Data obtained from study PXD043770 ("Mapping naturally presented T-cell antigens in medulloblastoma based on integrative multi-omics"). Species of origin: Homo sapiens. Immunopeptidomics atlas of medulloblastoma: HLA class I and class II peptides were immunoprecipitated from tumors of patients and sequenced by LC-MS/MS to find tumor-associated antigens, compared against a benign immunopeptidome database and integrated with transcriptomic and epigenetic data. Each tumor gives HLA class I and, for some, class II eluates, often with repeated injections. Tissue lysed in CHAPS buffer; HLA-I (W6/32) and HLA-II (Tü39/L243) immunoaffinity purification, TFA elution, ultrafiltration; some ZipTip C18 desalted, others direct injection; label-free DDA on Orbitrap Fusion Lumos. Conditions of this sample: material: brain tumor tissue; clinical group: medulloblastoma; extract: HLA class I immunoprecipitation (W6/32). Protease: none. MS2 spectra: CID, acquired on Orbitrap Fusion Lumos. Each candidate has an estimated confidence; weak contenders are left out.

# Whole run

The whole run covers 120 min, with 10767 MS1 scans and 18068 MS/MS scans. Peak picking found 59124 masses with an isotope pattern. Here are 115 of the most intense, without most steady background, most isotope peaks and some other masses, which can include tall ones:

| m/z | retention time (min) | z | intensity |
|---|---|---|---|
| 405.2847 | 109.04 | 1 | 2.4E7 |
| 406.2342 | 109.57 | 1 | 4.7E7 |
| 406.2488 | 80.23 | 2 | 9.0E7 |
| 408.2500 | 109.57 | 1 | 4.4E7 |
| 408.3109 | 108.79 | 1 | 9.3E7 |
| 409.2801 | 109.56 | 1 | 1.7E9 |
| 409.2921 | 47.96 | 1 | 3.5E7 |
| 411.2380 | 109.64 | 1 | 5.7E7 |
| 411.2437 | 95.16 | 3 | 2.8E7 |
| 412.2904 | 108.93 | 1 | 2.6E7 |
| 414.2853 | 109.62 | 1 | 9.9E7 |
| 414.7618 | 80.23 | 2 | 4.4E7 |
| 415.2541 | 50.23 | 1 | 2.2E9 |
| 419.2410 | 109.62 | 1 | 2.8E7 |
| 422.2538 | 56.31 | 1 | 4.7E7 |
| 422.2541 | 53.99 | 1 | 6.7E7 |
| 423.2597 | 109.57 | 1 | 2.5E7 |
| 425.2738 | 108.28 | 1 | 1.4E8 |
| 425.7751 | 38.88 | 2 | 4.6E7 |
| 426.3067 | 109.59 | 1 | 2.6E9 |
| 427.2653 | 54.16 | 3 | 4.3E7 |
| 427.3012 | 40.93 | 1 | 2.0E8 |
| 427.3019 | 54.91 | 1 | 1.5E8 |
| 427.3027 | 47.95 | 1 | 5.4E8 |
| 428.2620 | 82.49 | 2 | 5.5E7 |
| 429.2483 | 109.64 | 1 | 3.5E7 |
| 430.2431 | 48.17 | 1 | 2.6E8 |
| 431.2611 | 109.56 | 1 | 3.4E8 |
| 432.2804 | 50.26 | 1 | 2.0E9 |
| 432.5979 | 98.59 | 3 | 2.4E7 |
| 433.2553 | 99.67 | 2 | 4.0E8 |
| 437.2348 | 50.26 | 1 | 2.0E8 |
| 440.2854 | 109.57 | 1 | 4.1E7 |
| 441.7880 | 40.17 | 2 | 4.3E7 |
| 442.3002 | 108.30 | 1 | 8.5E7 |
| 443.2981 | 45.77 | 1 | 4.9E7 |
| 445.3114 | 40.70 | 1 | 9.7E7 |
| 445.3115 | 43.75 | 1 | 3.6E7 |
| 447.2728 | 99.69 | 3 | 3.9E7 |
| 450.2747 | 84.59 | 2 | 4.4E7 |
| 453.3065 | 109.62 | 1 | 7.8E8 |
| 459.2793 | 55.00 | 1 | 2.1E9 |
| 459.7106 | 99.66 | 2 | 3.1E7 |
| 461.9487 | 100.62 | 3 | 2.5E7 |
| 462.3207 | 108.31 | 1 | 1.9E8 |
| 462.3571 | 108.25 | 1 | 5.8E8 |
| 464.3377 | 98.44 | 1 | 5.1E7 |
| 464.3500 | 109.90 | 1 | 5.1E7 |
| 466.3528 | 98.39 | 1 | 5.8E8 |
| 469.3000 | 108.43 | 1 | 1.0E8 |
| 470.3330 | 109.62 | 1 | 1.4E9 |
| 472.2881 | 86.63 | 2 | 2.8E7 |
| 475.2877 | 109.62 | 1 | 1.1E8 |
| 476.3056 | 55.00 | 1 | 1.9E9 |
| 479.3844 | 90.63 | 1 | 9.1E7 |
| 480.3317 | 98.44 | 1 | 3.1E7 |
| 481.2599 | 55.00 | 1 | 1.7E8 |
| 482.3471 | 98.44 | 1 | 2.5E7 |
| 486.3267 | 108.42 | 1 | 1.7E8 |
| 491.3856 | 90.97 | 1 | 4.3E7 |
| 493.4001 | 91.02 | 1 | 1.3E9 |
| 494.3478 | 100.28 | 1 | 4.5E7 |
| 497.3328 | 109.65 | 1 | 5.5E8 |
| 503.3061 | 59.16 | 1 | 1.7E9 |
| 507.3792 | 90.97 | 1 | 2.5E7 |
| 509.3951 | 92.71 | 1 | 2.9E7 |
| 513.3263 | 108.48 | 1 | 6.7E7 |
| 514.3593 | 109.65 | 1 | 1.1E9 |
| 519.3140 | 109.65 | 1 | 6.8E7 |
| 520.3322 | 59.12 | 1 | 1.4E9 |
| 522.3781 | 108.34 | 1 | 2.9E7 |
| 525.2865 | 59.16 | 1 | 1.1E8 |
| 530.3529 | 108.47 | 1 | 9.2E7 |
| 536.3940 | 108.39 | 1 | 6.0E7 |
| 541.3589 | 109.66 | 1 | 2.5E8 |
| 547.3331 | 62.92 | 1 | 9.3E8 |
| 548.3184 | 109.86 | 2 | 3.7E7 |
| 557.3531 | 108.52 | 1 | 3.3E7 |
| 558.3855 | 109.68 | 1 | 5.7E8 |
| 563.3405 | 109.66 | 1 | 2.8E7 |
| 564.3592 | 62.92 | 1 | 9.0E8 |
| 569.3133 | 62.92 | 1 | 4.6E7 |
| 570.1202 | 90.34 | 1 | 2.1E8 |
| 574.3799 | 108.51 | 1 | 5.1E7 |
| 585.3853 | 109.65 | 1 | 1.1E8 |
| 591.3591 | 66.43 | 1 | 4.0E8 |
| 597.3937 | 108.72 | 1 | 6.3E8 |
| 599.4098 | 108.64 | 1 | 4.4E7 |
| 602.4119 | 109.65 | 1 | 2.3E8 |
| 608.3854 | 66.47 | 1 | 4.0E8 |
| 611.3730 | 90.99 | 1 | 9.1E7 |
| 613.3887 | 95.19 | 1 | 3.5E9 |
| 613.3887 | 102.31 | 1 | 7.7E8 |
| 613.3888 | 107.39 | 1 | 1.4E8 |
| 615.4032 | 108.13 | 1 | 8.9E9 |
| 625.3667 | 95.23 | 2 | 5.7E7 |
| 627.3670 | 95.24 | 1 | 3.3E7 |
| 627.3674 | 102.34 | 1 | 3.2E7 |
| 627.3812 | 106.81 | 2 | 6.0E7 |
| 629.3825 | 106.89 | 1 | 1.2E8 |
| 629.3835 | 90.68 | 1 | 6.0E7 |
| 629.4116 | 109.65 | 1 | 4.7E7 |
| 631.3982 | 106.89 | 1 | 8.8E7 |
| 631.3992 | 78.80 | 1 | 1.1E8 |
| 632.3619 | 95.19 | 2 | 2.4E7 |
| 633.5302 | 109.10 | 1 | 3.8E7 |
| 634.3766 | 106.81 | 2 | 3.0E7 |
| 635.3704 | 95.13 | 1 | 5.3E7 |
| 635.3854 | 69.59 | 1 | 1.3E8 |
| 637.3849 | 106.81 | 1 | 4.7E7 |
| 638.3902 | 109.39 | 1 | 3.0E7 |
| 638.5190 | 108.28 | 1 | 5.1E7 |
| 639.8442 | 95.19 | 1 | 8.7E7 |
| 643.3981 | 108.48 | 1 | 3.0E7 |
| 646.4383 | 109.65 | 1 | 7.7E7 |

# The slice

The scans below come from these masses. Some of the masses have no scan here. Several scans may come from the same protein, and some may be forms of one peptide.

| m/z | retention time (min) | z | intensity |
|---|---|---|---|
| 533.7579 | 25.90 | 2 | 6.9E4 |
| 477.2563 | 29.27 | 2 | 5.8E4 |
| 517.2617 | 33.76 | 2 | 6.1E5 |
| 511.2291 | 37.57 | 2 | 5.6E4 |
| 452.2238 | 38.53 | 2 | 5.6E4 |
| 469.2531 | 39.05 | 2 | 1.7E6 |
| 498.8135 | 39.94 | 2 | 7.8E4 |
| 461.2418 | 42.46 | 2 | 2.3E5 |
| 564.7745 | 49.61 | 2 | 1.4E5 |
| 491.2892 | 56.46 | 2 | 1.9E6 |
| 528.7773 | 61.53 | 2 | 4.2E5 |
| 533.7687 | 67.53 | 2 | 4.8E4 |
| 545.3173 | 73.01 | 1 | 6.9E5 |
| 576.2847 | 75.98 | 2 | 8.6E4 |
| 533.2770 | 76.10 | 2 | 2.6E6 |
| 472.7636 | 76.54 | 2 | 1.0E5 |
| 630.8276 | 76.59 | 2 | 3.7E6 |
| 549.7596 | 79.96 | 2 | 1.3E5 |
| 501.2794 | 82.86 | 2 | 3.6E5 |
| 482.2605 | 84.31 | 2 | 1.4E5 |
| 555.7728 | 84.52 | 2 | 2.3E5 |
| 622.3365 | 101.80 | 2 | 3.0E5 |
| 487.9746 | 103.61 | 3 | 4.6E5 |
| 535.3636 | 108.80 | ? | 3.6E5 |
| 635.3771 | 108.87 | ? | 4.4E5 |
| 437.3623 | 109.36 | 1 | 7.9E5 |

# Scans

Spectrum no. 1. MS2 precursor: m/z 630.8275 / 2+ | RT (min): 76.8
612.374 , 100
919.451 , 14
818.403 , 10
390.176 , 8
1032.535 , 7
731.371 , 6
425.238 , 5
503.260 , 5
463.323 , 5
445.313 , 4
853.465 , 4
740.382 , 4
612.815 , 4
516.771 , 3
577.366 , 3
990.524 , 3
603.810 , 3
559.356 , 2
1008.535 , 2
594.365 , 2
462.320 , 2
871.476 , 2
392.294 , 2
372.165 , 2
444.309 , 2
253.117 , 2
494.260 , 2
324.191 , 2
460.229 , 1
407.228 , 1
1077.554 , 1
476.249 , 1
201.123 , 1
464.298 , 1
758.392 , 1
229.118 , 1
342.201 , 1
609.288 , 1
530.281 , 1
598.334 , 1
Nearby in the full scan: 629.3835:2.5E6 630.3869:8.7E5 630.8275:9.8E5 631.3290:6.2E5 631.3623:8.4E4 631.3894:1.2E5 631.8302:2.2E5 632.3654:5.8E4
Rank 1: EVITSDILHSF
ID confidence: 0.99
Source protein: PR domain zinc finger protein 12 (PRDM12, Q9H4Q4)
Fragment assignments: {"201.123": "a2", "229.118": "b2", "253.117": "y2", "324.191": "b3-H2O", "342.201": "b3", "372.165": "y3-H2O", "390.176": "y3", "425.238": "b4-H2O", "460.229": "y8²⁺", "503.260": "y4", "516.771": "y9²⁺", "530.281": "b5", "598.334": "y5-H2O", "731.371": "y6", "740.382": "b7-H2O", "758.392": "b7", "818.403": "y7", "853.465": "b8-H2O", "871.476": "b8", "919.451": "y8", "990.524": "b9-H2O", "1008.535": "b9", "1032.535": "y9", "1077.554": "b10-H2O"}

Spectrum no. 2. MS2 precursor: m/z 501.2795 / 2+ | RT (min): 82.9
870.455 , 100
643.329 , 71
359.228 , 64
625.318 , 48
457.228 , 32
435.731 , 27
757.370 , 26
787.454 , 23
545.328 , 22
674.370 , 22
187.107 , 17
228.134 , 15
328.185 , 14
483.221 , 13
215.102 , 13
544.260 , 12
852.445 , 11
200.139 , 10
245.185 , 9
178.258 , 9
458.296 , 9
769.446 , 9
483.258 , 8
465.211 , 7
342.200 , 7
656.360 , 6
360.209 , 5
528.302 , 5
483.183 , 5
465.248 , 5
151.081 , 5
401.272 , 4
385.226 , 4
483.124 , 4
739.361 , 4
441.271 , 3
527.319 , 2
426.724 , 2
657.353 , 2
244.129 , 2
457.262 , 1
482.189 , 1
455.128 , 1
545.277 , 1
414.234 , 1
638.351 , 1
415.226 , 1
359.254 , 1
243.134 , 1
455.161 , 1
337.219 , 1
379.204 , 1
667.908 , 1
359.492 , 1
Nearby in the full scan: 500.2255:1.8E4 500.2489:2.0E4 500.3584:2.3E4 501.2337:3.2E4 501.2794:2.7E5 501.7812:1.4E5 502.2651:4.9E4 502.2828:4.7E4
Rank 1: DVIESVNLL
ID confidence: 0.50
Next best: DVLESVNLL (0.50)
Source protein: AP-2 complex subunit mu (AP2M1, Q96CW1) (or a close relative)
Fragment assignments for the first candidate: {"187.107": "a2", "200.139": "int(NL-CO)", "215.102": "b2", "228.134": "int(NL)", "243.134": "int(IE)", "245.185": "y2", "328.185": "b3", "342.200": "y3-NH3", "359.228": "y3", "414.234": "int(SVNL)", "441.271": "y4-NH3", "457.228": "b4", "458.296": "y4", "527.319": "y5-H2O", "528.302": "y5-NH3", "544.260": "b5", "545.328": "y5", "625.318": "b6-H2O", "643.329": "b6", "656.360": "y6-H2O", "674.370": "y6", "739.361": "b7-H2O", "757.370": "b7", "769.446": "y7-H2O", "787.454": "y7", "852.445": "b8-H2O", "870.455": "b8"}

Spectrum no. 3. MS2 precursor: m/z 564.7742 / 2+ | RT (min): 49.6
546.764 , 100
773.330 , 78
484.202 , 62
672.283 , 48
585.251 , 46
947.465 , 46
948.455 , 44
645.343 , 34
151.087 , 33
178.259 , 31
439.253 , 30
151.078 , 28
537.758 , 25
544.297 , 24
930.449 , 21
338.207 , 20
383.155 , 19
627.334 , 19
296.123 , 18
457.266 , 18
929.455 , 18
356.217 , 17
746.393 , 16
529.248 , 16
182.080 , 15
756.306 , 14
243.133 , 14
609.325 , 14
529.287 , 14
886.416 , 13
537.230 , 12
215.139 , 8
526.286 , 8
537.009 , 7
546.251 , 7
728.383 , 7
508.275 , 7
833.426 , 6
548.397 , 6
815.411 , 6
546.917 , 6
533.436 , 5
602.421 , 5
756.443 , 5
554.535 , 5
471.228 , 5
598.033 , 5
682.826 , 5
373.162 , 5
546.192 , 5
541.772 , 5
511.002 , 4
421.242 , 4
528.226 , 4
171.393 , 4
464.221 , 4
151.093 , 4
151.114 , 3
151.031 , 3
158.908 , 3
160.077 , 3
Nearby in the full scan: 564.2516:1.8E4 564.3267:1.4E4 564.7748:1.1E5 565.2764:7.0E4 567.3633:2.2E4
Rank 1: EIITSTTSNY
ID confidence: 0.99
Source protein: Pre-mRNA-processing-splicing factor 8 (PRPF8, Q6P2Q9)
Fragment assignments: {"182.080": "y1", "215.139": "a2", "243.133": "b2", "296.123": "y2", "338.207": "b3-H2O", "356.217": "b3", "383.155": "y3", "439.253": "b4-H2O", "457.266": "b4", "484.202": "y4", "526.286": "b5-H2O", "544.297": "b5", "585.251": "y5", "627.334": "b6-H2O", "645.343": "b6", "672.283": "y6", "728.383": "b7-H2O", "746.393": "b7", "756.306": "y7-NH3", "773.330": "y7", "815.411": "b8-H2O", "833.426": "b8", "886.416": "y8", "929.455": "b9-H2O", "930.449": "b9-NH3", "947.465": "b9"}

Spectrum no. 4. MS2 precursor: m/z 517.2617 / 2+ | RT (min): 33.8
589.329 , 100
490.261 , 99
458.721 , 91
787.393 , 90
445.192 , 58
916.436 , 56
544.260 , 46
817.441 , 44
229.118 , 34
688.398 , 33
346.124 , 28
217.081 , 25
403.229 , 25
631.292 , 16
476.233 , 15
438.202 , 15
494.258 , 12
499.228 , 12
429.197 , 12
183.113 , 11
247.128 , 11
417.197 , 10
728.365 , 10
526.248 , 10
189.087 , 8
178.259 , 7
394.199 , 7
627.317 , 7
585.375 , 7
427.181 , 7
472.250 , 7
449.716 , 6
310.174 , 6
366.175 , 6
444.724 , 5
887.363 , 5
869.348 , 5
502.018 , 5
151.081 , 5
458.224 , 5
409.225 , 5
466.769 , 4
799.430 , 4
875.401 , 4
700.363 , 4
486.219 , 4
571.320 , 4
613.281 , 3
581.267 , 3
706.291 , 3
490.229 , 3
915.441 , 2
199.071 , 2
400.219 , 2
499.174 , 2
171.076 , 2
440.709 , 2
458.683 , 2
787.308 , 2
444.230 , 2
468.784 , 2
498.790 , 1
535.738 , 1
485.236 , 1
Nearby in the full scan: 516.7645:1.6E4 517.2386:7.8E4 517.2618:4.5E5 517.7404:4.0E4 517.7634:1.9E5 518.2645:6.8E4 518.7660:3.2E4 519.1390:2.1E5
Rank 1: SEEVVSREV
ID confidence: 0.99
Source protein: Prelamin-A/C (LMNA, P02545)
Fragment assignments: {"189.087": "a2", "199.071": "b2-H2O", "217.081": "b2", "229.118": "y2-H2O", "247.128": "y2", "346.124": "b3", "394.199": "b7²⁺", "400.219": "y7-H2O²⁺", "403.229": "y3", "409.225": "y7²⁺", "417.197": "a4", "427.181": "b4-H2O", "445.192": "b4", "449.716": "b8-H2O²⁺", "458.721": "b8²⁺", "472.250": "y4-H2O", "490.261": "y4", "526.248": "b5-H2O", "544.260": "b5", "571.320": "y5-H2O", "589.329": "y5", "613.281": "b6-H2O", "631.292": "b6", "688.398": "y6", "787.393": "b7", "799.430": "y7-H2O", "817.441": "y7", "916.436": "b8"}

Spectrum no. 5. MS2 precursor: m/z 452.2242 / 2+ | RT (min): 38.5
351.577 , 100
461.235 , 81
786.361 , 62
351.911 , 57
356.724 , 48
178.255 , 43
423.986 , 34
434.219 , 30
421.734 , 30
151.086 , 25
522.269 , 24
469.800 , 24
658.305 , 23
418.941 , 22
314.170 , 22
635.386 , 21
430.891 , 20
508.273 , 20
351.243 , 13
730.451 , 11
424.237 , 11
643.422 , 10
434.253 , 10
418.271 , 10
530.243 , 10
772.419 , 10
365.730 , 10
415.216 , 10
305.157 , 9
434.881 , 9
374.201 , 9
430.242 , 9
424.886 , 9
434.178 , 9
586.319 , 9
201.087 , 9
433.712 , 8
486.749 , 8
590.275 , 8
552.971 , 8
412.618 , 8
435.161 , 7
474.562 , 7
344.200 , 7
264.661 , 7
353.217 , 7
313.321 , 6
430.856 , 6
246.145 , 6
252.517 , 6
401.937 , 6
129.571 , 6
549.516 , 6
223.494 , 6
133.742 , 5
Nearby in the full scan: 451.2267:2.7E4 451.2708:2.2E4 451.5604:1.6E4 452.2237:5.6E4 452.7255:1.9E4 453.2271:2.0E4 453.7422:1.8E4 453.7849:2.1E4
Rank 1: AEIESGAQV
ID confidence: 0.98
Source protein: G-protein coupled receptor-associated sorting protein 1 (GPRASP1, Q5JY77)
Fragment assignments: {"201.087": "b2", "246.145": "y2", "314.170": "b3", "374.201": "y4", "461.235": "y5", "530.243": "b5", "590.275": "y6", "658.305": "b7", "786.361": "b8"}

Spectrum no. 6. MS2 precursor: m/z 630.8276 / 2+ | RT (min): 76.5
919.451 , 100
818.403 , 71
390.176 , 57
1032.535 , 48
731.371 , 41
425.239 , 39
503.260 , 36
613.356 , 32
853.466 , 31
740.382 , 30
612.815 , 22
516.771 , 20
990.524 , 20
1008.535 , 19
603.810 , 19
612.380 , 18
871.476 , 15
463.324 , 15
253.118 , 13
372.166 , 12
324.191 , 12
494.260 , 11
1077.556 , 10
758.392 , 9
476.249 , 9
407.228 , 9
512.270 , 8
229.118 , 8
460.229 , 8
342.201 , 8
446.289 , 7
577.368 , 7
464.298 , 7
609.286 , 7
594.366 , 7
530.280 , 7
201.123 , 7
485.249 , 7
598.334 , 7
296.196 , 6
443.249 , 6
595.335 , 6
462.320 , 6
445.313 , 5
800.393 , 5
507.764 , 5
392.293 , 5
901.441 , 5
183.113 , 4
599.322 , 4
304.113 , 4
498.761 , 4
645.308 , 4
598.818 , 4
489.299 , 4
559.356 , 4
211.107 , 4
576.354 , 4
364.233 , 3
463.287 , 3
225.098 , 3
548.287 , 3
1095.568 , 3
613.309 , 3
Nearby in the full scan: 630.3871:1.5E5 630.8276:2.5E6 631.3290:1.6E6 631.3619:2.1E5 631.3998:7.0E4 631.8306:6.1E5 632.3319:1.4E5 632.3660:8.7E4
The same precursor as scan 1 and at about the same time. Shared peaks include that scan's y3, y4, y6, y7, y8, y8²⁺, y9 and y9²⁺.
Rank 1: EVITSDILHSF
ID confidence: 0.99
Source protein: PR domain zinc finger protein 12 (PRDM12, Q9H4Q4)
Fragment assignments: {"201.123": "a2", "211.107": "b2-H2O", "225.098": "int(HS)", "229.118": "b2", "253.118": "y2", "304.113": "int(TSD)", "324.191": "b3-H2O", "342.201": "b3", "364.233": "int(ILH)", "372.166": "y3-H2O", "390.176": "y3", "425.239": "b4-H2O", "443.249": "b4", "460.229": "y8²⁺", "485.249": "y4-H2O", "503.260": "y4", "507.764": "y9-H2O²⁺", "512.270": "b5-H2O", "516.771": "y9²⁺", "530.280": "b5", "548.287": "b10²⁺", "598.334": "y5-H2O", "645.308": "b6", "731.371": "y6", "740.382": "b7-H2O", "758.392": "b7", "800.393": "y7-H2O", "818.403": "y7", "853.466": "b8-H2O", "871.476": "b8", "901.441": "y8-H2O", "919.451": "y8", "990.524": "b9-H2O", "1008.535": "b9", "1032.535": "y9", "1077.556": "b10-H2O", "1095.568": "b10"}

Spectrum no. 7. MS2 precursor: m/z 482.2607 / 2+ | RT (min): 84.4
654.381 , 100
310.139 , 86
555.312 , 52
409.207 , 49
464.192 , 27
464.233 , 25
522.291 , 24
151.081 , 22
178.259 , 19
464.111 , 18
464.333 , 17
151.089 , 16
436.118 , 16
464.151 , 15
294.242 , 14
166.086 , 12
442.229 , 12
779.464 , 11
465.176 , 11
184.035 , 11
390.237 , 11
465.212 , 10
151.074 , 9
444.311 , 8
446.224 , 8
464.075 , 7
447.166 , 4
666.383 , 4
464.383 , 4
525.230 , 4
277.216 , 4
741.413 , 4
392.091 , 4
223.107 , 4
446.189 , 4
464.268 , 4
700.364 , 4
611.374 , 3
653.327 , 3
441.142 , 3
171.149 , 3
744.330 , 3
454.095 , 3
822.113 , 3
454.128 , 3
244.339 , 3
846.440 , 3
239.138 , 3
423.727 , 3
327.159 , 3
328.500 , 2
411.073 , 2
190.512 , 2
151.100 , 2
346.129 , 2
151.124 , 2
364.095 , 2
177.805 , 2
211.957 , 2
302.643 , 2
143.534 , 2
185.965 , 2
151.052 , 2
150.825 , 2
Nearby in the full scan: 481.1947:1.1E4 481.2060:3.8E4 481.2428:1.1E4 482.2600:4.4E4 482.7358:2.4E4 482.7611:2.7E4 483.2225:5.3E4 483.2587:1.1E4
Rank 1: DVVQIVSGF
ID confidence: 0.99
Source protein: Protein FAM171A1 (FAM171A1, Q5VUB5)
Fragment assignments: {"166.086": "y1", "223.107": "y2", "310.139": "y3", "409.207": "y4", "442.229": "b4", "522.291": "y5", "555.312": "b5", "654.381": "b6", "741.413": "b7"}

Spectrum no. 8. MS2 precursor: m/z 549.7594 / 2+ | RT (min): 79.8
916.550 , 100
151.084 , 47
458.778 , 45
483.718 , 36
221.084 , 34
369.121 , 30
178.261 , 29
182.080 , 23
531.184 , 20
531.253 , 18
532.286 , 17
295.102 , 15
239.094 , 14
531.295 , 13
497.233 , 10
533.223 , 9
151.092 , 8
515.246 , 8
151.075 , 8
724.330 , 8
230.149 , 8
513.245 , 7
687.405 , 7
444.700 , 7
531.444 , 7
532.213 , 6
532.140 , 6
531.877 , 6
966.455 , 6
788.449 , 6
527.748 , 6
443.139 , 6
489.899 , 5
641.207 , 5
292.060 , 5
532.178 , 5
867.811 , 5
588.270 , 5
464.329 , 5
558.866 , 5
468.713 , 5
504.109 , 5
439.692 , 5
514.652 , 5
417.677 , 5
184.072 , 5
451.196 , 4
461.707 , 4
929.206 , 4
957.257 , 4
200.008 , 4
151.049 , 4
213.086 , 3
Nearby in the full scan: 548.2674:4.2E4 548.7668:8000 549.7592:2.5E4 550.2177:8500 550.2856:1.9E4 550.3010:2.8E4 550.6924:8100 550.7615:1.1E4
Rank 1: no confident match

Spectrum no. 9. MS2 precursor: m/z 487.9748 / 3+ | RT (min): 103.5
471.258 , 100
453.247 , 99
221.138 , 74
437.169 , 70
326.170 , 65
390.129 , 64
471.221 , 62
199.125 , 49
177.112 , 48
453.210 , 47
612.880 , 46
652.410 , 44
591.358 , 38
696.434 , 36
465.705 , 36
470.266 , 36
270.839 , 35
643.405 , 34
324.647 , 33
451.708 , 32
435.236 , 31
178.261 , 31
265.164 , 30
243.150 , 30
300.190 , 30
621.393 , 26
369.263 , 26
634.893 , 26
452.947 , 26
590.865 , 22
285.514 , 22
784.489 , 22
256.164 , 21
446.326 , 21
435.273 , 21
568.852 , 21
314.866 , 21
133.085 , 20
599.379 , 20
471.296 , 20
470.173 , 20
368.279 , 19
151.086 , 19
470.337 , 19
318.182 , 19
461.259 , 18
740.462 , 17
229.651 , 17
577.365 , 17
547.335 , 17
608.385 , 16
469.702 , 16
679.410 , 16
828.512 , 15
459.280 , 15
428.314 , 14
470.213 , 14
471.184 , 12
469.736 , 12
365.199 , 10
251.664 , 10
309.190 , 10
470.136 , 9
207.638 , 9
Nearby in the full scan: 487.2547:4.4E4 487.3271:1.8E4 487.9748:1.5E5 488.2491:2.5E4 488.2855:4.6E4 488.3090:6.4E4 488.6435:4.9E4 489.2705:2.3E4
Rank 1: not identified

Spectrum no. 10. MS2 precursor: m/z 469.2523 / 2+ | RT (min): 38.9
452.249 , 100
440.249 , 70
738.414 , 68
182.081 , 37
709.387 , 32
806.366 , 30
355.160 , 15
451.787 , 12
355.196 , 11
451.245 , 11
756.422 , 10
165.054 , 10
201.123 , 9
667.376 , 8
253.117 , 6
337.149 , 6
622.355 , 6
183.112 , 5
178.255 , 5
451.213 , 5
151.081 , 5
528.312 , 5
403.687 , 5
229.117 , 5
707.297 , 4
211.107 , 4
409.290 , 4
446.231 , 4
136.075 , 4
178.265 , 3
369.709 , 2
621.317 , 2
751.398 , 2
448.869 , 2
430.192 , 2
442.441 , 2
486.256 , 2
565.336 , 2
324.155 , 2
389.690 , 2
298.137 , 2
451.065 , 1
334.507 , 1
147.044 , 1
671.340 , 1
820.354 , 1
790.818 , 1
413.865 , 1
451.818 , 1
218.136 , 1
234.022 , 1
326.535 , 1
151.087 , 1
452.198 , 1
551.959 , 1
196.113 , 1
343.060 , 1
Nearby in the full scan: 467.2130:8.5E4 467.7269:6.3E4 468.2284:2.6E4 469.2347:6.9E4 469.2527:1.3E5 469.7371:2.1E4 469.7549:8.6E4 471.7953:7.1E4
Rank 1: EVSGIKAAY
ID confidence: 0.99
Source protein: Prelamin-A/C (LMNA, P02545)
Fragment assignments: {"136.075": "Y immonium", "182.081": "y1", "201.123": "a2", "211.107": "b2-H2O", "229.117": "b2", "253.117": "y2", "298.137": "b3-H2O", "324.155": "y3", "355.160": "b4-H2O", "355.196": "y7²⁺", "369.709": "b8-H2O²⁺", "452.249": "y4", "486.256": "b5", "565.336": "y5", "622.355": "y6", "667.376": "b7-H2O", "709.387": "y7", "738.414": "b8-H2O", "756.422": "b8"}

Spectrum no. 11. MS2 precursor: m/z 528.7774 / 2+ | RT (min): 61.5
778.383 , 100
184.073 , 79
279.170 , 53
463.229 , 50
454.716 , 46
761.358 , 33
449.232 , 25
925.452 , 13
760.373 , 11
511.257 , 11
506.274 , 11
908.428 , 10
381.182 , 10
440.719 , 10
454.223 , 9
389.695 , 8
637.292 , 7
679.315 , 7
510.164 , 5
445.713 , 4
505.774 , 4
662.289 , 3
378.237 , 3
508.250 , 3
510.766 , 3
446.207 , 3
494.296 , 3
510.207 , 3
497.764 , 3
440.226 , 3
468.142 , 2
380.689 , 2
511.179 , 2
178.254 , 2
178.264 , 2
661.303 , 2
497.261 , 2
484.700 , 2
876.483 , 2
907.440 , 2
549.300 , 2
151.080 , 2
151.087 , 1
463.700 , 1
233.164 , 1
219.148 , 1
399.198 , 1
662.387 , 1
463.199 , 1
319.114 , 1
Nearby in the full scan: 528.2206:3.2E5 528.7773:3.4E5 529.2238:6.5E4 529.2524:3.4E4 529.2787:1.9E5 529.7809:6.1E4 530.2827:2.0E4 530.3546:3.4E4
Rank 1: QHELGNVFL
ID confidence: 0.99
Source protein: Phosphatidylinositol 3,4,5-trisphosphate-dependent Rac exchanger 1 protein (PREX1, Q8TCU6)
Fragment assignments: {"279.170": "y2", "378.237": "y3", "380.689": "b7-H2O²⁺", "381.182": "b7-NH3²⁺", "389.695": "b7²⁺", "454.223": "b8-H2O²⁺", "454.716": "b8-NH3²⁺", "463.229": "b8²⁺", "508.250": "b4", "549.300": "y5", "661.303": "b6-H2O", "662.289": "b6-NH3", "662.387": "y6", "679.315": "b6", "760.373": "b7-H2O", "761.358": "b7-NH3", "778.383": "b7", "907.440": "b8-H2O", "908.428": "b8-NH3", "925.452": "b8"}

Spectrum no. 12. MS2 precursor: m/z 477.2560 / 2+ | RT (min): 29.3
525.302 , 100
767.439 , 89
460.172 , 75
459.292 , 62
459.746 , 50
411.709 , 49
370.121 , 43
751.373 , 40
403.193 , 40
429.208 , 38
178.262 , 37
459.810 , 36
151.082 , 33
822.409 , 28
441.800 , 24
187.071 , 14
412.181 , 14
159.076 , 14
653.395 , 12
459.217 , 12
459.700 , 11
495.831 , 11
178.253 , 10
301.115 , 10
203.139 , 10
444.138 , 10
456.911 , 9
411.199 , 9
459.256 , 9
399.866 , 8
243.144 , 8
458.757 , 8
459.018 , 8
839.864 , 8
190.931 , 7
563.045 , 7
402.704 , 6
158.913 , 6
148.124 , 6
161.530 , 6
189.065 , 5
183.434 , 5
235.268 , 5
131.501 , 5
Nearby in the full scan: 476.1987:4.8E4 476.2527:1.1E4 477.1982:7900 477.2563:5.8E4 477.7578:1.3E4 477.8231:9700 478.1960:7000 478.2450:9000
Rank 1: GENKPPQAI
ID confidence: 0.99
Source protein: Polyhomeotic-like protein 2 (PHC2, Q8IXK0)
Fragment assignments: {"159.076": "a2", "187.071": "b2", "203.139": "y2", "243.144": "int(NK)", "301.115": "b3", "402.704": "b8-H2O²⁺", "403.193": "b8-NH3²⁺", "411.199": "b4-H2O", "411.709": "b8²⁺", "412.181": "b4-NH3", "429.208": "b4", "525.302": "y5", "653.395": "y6", "751.373": "b7", "767.439": "y7", "822.409": "b8"}

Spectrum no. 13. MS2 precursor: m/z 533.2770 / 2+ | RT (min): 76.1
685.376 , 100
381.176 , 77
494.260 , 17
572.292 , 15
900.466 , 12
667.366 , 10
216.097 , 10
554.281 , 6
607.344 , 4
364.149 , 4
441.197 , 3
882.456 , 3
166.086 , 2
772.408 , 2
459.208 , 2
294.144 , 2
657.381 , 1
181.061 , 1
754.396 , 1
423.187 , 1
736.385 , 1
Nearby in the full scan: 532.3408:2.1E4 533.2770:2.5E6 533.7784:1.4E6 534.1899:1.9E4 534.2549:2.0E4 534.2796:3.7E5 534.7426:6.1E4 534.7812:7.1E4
Rank 1: EVTEIISQF
ID confidence: 0.99
Source protein: A-kinase anchor protein 9 (AKAP9, Q99996)
Fragment assignments: {"166.086": "y1", "216.097": "int(SQ)", "294.144": "y2", "364.149": "y3-NH3", "381.176": "y3", "441.197": "b4-H2O", "459.208": "b4", "494.260": "y4", "554.281": "b5-H2O", "572.292": "b5", "607.344": "y5", "657.381": "a6", "667.366": "b6-H2O", "685.376": "b6", "736.385": "y6", "754.396": "b7-H2O", "772.408": "b7", "882.456": "b8-H2O", "900.466": "b8"}

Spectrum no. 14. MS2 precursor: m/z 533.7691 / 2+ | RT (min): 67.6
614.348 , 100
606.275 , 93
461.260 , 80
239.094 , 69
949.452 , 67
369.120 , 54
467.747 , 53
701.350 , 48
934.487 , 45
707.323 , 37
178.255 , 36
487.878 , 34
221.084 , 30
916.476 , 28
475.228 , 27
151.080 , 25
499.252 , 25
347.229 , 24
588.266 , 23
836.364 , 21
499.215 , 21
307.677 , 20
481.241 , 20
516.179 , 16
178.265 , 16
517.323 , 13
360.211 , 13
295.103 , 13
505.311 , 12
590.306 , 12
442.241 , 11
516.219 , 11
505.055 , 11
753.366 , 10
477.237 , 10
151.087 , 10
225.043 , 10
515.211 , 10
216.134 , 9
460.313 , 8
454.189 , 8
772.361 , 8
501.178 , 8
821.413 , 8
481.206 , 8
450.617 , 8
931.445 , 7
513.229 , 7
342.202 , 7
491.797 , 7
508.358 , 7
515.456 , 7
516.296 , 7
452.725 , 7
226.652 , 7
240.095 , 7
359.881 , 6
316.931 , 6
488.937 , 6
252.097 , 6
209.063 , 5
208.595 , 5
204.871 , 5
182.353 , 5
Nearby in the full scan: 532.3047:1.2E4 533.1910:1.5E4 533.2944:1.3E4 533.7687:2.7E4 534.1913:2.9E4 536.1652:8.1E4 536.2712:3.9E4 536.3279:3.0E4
Rank 1: AEIYETELV
ID confidence: 0.99
Source protein: Alpha-soluble NSF attachment protein (NAPA, P54920) (or a close relative)
Fragment assignments: {"342.202": "y3-H2O", "360.211": "y3", "461.260": "y4", "477.237": "b4", "588.266": "b5-H2O", "590.306": "y5", "606.275": "b5", "707.323": "b6", "753.366": "y6", "836.364": "b7", "931.445": "b8-H2O", "949.452": "b8"}

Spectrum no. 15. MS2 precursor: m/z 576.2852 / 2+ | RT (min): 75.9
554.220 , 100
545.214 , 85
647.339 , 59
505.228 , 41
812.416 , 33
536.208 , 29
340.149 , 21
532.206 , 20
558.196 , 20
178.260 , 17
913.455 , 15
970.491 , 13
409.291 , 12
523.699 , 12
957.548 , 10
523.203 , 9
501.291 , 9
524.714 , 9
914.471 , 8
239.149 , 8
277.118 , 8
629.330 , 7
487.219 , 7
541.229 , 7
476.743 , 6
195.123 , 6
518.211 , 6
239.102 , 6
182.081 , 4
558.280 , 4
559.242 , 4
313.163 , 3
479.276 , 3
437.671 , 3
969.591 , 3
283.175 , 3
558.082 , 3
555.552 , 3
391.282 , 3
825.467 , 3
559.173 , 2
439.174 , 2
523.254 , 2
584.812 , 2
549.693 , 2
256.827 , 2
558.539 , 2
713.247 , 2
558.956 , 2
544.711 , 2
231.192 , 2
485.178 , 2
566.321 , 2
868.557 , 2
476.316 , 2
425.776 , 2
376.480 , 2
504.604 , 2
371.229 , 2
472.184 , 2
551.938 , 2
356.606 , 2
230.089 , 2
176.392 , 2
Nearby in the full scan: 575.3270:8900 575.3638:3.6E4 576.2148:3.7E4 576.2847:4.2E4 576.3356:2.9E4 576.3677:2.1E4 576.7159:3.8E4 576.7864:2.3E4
Rank 1: EVFEPPLTGY
ID confidence: 0.90
Source protein: Presenilin-2 (PSEN2, P49810)
Fragment assignments: {"182.081": "y1", "239.102": "y2", "340.149": "y3", "487.219": "b4-H2O", "505.228": "b4", "629.330": "y6-H2O", "647.339": "y6", "812.416": "b7", "913.455": "b8", "970.491": "b9"}

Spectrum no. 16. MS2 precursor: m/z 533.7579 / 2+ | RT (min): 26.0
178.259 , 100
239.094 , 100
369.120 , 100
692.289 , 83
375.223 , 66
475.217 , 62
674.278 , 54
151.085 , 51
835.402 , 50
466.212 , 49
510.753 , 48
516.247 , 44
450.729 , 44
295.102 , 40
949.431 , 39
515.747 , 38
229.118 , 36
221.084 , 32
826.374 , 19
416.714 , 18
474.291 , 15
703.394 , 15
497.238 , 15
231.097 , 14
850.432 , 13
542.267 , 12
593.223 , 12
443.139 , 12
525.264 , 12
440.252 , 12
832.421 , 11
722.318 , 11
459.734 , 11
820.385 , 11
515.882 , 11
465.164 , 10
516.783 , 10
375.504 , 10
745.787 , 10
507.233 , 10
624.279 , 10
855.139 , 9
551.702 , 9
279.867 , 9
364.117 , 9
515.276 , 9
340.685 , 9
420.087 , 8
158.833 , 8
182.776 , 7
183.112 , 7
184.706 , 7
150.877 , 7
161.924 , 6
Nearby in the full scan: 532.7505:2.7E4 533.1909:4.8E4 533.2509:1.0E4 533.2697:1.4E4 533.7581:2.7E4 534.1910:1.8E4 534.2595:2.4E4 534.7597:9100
Rank 1: SEM[Oxidation]TQVKEV
ID confidence: 0.99
Source protein: Sulfite oxidase, mitochondrial (SUOX, P51687)
Fragment assignments: {"229.118": "y2-H2O", "364.117": "b3", "375.223": "y3", "416.714": "y7-H2O²⁺", "465.164": "b4", "466.212": "b8-H2O²⁺", "474.291": "y4", "475.217": "b8²⁺", "593.223": "b5", "674.278": "b6-H2O", "692.289": "b6", "703.394": "y6", "820.385": "b7", "832.421": "y7-H2O", "850.432": "y7", "949.431": "b8"}

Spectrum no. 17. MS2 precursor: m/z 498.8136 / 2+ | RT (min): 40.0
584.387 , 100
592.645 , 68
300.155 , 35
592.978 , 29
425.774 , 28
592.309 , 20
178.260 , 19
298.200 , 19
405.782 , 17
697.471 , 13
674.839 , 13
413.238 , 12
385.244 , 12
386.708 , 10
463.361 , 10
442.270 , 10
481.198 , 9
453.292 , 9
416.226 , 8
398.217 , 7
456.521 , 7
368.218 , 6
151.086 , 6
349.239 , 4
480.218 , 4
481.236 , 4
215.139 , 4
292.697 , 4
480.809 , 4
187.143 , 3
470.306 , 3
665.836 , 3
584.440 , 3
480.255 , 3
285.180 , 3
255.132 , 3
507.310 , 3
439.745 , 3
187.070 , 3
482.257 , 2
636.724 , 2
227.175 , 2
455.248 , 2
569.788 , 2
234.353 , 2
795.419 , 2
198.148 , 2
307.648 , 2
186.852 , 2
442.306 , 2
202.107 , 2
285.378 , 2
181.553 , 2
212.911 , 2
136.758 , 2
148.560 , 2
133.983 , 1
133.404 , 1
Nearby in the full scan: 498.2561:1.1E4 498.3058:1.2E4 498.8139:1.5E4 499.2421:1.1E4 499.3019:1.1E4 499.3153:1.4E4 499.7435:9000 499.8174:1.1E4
Rank 1: GELLPARKI
ID confidence: 0.80
Source protein: Bridge-like lipid transfer protein family member 2 (BLTP2, Q14667), if the peptide is right
Fragment assignments: {"187.070": "b2", "292.697": "y5²⁺", "300.155": "b3", "349.239": "y6²⁺", "385.244": "a4", "405.782": "y7²⁺", "413.238": "b4", "453.292": "int(PARK)", "470.306": "y8²⁺", "584.387": "y5", "697.471": "y6"}

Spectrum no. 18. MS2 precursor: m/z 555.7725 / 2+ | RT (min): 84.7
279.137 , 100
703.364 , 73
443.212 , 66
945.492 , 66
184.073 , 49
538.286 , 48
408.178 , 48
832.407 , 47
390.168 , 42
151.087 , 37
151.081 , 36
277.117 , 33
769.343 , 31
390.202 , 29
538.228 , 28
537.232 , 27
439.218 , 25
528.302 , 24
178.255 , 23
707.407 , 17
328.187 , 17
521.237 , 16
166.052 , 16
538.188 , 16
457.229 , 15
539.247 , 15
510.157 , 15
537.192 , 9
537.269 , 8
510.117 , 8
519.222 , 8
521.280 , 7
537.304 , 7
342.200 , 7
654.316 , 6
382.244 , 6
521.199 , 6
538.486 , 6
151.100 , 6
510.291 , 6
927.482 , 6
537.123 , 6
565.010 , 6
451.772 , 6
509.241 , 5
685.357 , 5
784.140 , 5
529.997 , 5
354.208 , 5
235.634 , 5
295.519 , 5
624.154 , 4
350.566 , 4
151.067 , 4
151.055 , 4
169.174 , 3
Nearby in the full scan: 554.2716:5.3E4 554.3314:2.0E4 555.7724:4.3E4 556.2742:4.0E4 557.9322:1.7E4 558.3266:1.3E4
Rank 1: EVIDVFEIM[Oxidation]
ID confidence: 0.99
Source protein: Mitochondrial ribonuclease P catalytic subunit (PRORP, O15091)
Fragment assignments: {"166.052": "y1", "277.117": "int(FE)", "279.137": "y2", "328.187": "int(VID)", "342.200": "b3", "390.168": "y3-H2O", "390.202": "int(FEI)", "408.178": "y3", "439.218": "b4-H2O", "457.229": "b4", "537.232": "y4-H2O", "538.286": "b5-H2O", "654.316": "y5", "685.357": "b6-H2O", "703.364": "b6", "769.343": "y6", "832.407": "b7", "927.482": "b8-H2O", "945.492": "b8"}

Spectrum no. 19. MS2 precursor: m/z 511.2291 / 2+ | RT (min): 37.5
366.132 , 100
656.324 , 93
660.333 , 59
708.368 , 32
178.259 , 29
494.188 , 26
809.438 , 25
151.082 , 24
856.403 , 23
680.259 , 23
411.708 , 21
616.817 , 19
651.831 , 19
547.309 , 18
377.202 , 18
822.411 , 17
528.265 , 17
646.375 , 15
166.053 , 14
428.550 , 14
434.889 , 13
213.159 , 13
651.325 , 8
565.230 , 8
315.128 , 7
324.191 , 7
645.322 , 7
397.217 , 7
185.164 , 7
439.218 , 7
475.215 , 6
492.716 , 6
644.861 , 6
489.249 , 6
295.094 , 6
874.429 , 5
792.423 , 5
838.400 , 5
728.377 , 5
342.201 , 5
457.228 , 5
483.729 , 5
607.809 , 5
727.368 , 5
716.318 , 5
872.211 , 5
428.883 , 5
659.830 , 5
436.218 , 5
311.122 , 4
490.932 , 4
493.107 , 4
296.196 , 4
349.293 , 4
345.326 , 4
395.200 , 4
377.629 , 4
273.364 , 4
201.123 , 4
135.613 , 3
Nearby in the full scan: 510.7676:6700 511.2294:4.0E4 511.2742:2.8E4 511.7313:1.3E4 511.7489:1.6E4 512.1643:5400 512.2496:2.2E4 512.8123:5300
Rank 1: EVIDAQAEM[Oxidation]
ID confidence: 0.99
Source protein: BTB/POZ domain-containing protein 6 (BTBD6, Q96KE9)
Fragment assignments: {"166.053": "y1", "185.164": "int(VI-CO)", "201.123": "a2", "213.159": "int(VI)", "295.094": "y2", "315.128": "int(DAQ)", "324.191": "b3-H2O", "342.201": "b3", "366.132": "y3", "439.218": "b4-H2O", "457.228": "b4", "494.188": "y4", "528.265": "b5", "565.230": "y5", "656.324": "b6", "680.259": "y6", "727.368": "b7", "838.400": "b8-H2O", "856.403": "b8"}

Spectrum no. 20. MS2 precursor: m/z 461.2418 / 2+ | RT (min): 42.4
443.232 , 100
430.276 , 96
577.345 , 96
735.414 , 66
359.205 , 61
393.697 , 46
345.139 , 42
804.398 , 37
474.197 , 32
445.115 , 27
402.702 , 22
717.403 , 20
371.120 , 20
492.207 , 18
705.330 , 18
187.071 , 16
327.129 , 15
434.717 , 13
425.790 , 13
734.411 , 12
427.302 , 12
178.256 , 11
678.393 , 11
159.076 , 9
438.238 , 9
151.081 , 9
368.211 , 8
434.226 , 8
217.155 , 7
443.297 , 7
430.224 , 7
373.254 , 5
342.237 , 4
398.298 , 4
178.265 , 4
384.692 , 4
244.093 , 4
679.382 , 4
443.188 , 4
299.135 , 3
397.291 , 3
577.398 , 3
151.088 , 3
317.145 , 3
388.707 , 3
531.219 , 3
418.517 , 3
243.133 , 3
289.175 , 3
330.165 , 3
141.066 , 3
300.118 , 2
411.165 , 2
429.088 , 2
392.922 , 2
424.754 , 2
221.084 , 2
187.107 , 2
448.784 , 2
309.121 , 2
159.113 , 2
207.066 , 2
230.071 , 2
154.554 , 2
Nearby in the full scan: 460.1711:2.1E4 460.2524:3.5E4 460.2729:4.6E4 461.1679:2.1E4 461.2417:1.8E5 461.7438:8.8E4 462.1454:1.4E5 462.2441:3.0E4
Rank 1: GEGTFGRVV
ID confidence: 0.99
Source protein: Dual specificity protein kinase CLK2 (CLK2, P49760)
Fragment assignments: {"159.076": "a2", "187.071": "b2", "217.155": "y2", "244.093": "b3", "289.175": "y5²⁺", "317.145": "a4", "327.129": "b4-H2O", "345.139": "b4", "359.205": "y7-H2O²⁺", "368.211": "y7²⁺", "373.254": "y3", "393.697": "b8-H2O²⁺", "402.702": "b8²⁺", "430.276": "y4", "474.197": "b5-H2O", "492.207": "b5", "531.219": "b6-H2O", "577.345": "y5", "678.393": "y6", "705.330": "b7", "717.403": "y7-H2O", "735.414": "y7", "804.398": "b8"}

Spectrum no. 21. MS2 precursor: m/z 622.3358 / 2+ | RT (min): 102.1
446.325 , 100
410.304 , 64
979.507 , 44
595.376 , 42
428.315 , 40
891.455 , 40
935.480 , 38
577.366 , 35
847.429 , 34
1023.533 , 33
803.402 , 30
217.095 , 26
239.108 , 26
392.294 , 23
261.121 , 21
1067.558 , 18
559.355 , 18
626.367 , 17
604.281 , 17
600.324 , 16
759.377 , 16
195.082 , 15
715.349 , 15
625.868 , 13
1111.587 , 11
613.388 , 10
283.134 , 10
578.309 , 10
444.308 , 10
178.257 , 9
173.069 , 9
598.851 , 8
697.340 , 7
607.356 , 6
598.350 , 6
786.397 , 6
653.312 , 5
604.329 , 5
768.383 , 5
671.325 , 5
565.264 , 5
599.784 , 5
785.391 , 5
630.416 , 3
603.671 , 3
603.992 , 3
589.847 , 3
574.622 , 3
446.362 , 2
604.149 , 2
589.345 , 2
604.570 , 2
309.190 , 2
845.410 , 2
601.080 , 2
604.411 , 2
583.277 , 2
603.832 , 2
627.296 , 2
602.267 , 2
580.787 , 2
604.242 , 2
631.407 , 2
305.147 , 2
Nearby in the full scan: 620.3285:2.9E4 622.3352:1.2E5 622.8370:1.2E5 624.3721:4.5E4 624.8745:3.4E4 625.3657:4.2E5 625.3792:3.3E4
Rank 1: no confident match

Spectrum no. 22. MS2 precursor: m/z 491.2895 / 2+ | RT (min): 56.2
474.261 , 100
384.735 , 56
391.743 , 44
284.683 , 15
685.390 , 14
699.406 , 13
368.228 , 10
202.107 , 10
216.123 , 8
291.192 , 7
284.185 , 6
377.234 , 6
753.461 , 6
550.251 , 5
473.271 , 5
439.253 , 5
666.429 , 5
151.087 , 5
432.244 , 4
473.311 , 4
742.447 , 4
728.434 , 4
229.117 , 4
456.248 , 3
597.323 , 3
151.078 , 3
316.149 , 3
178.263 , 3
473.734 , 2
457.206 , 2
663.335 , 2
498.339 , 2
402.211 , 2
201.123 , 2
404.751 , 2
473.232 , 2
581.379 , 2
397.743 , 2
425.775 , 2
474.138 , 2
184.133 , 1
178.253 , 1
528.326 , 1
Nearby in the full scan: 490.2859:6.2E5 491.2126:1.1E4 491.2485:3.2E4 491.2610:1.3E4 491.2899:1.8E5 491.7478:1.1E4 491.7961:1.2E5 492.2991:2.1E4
Rank 1: VESPAIPRI
ID confidence: 0.90
Source protein: Ankyrin-1 (ANK1, P16157)
Fragment assignments: {"201.123": "a2", "229.117": "b2", "316.149": "b3", "368.228": "y3-NH3", "377.234": "y7²⁺", "498.339": "y4", "597.323": "b6", "666.429": "y6", "753.461": "y7"}

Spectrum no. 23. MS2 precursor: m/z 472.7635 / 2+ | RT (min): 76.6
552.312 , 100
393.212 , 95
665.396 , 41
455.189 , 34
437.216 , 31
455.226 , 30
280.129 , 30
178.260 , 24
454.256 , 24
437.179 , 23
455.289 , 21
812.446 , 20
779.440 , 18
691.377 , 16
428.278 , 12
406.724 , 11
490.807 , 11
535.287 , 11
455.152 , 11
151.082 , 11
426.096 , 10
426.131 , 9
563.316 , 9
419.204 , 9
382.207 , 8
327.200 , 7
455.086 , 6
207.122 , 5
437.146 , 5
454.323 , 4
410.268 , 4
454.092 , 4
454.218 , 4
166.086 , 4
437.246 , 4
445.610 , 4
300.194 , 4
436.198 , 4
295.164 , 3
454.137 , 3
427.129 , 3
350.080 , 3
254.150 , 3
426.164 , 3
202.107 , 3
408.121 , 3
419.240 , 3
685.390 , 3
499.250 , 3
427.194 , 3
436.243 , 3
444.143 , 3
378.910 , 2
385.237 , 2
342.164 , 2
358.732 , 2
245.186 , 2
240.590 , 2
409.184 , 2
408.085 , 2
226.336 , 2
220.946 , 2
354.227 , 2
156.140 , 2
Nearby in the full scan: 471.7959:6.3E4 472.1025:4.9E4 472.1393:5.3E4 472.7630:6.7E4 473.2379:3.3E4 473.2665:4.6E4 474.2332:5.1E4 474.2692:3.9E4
Rank 1: GPVQGIINF
ID confidence: 0.99
Source protein: Superoxide dismutase [Cu-Zn] (SOD1, P00441)
Fragment assignments: {"166.086": "y1", "254.150": "b3", "280.129": "y2", "382.207": "b4", "393.212": "y3", "535.287": "b6-NH3", "552.312": "b6", "563.316": "y5", "665.396": "b7", "691.377": "y6", "779.440": "b8"}

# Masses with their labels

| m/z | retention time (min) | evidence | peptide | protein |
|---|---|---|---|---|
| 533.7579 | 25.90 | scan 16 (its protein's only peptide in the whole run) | SEM[Oxidation]TQVKEV | SUOX (rests on one peptide) |
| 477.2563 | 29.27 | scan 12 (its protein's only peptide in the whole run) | GENKPPQAI | PHC2 (rests on one peptide) |
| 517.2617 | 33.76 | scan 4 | SEEVVSREV | LMNA |
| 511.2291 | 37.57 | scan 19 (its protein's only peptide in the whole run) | EVIDAQAEM[Oxidation] | BTBD6 (rests on one peptide) |
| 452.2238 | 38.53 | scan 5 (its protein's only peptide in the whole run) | AEIESGAQV | GPRASP1 (rests on one peptide) |
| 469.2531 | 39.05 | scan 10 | EVSGIKAAY | LMNA |
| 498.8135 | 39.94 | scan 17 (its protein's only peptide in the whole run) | GELLPARKI (uncertain) | BLTP2, if the peptide is right (rests on one peptide) |
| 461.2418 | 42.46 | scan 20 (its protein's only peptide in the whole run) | GEGTFGRVV | CLK2 (rests on one peptide) |
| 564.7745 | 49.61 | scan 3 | EIITSTTSNY | PRPF8 |
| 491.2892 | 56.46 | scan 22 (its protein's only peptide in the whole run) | VESPAIPRI | ANK1 (rests on one peptide) |
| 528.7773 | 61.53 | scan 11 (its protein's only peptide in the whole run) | QHELGNVFL | PREX1 (rests on one peptide) |
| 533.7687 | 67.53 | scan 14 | AEIYETELV | NAPA (or a close relative) |
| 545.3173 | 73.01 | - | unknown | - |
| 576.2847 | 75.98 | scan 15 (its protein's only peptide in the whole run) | EVFEPPLTGY | PSEN2 (rests on one peptide) |
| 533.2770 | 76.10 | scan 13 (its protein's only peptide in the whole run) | EVTEIISQF | AKAP9 (rests on one peptide) |
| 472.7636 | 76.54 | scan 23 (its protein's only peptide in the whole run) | GPVQGIINF | SOD1 (rests on one peptide) |
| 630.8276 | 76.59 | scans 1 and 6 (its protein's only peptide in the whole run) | EVITSDILHSF | PRDM12 (rests on one peptide) |
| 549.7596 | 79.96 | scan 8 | unknown | - |
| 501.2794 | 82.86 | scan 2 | DVIESVNLL (I or L uncertain) | AP2M1 (or a close relative) |
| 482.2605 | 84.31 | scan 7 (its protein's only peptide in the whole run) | DVVQIVSGF | FAM171A1 (rests on one peptide) |
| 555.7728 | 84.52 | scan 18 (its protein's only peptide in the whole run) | EVIDVFEIM[Oxidation] | PRORP (rests on one peptide) |
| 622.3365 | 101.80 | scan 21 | unknown | - |
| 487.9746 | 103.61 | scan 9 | unknown | - |
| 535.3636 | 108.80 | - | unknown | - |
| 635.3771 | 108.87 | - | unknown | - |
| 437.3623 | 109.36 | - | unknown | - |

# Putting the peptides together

- Scans 4 and 10: 2 peptides of Prelamin-A/C (LMNA, P02545). These scans cover residues 66-81 of its 664 residues.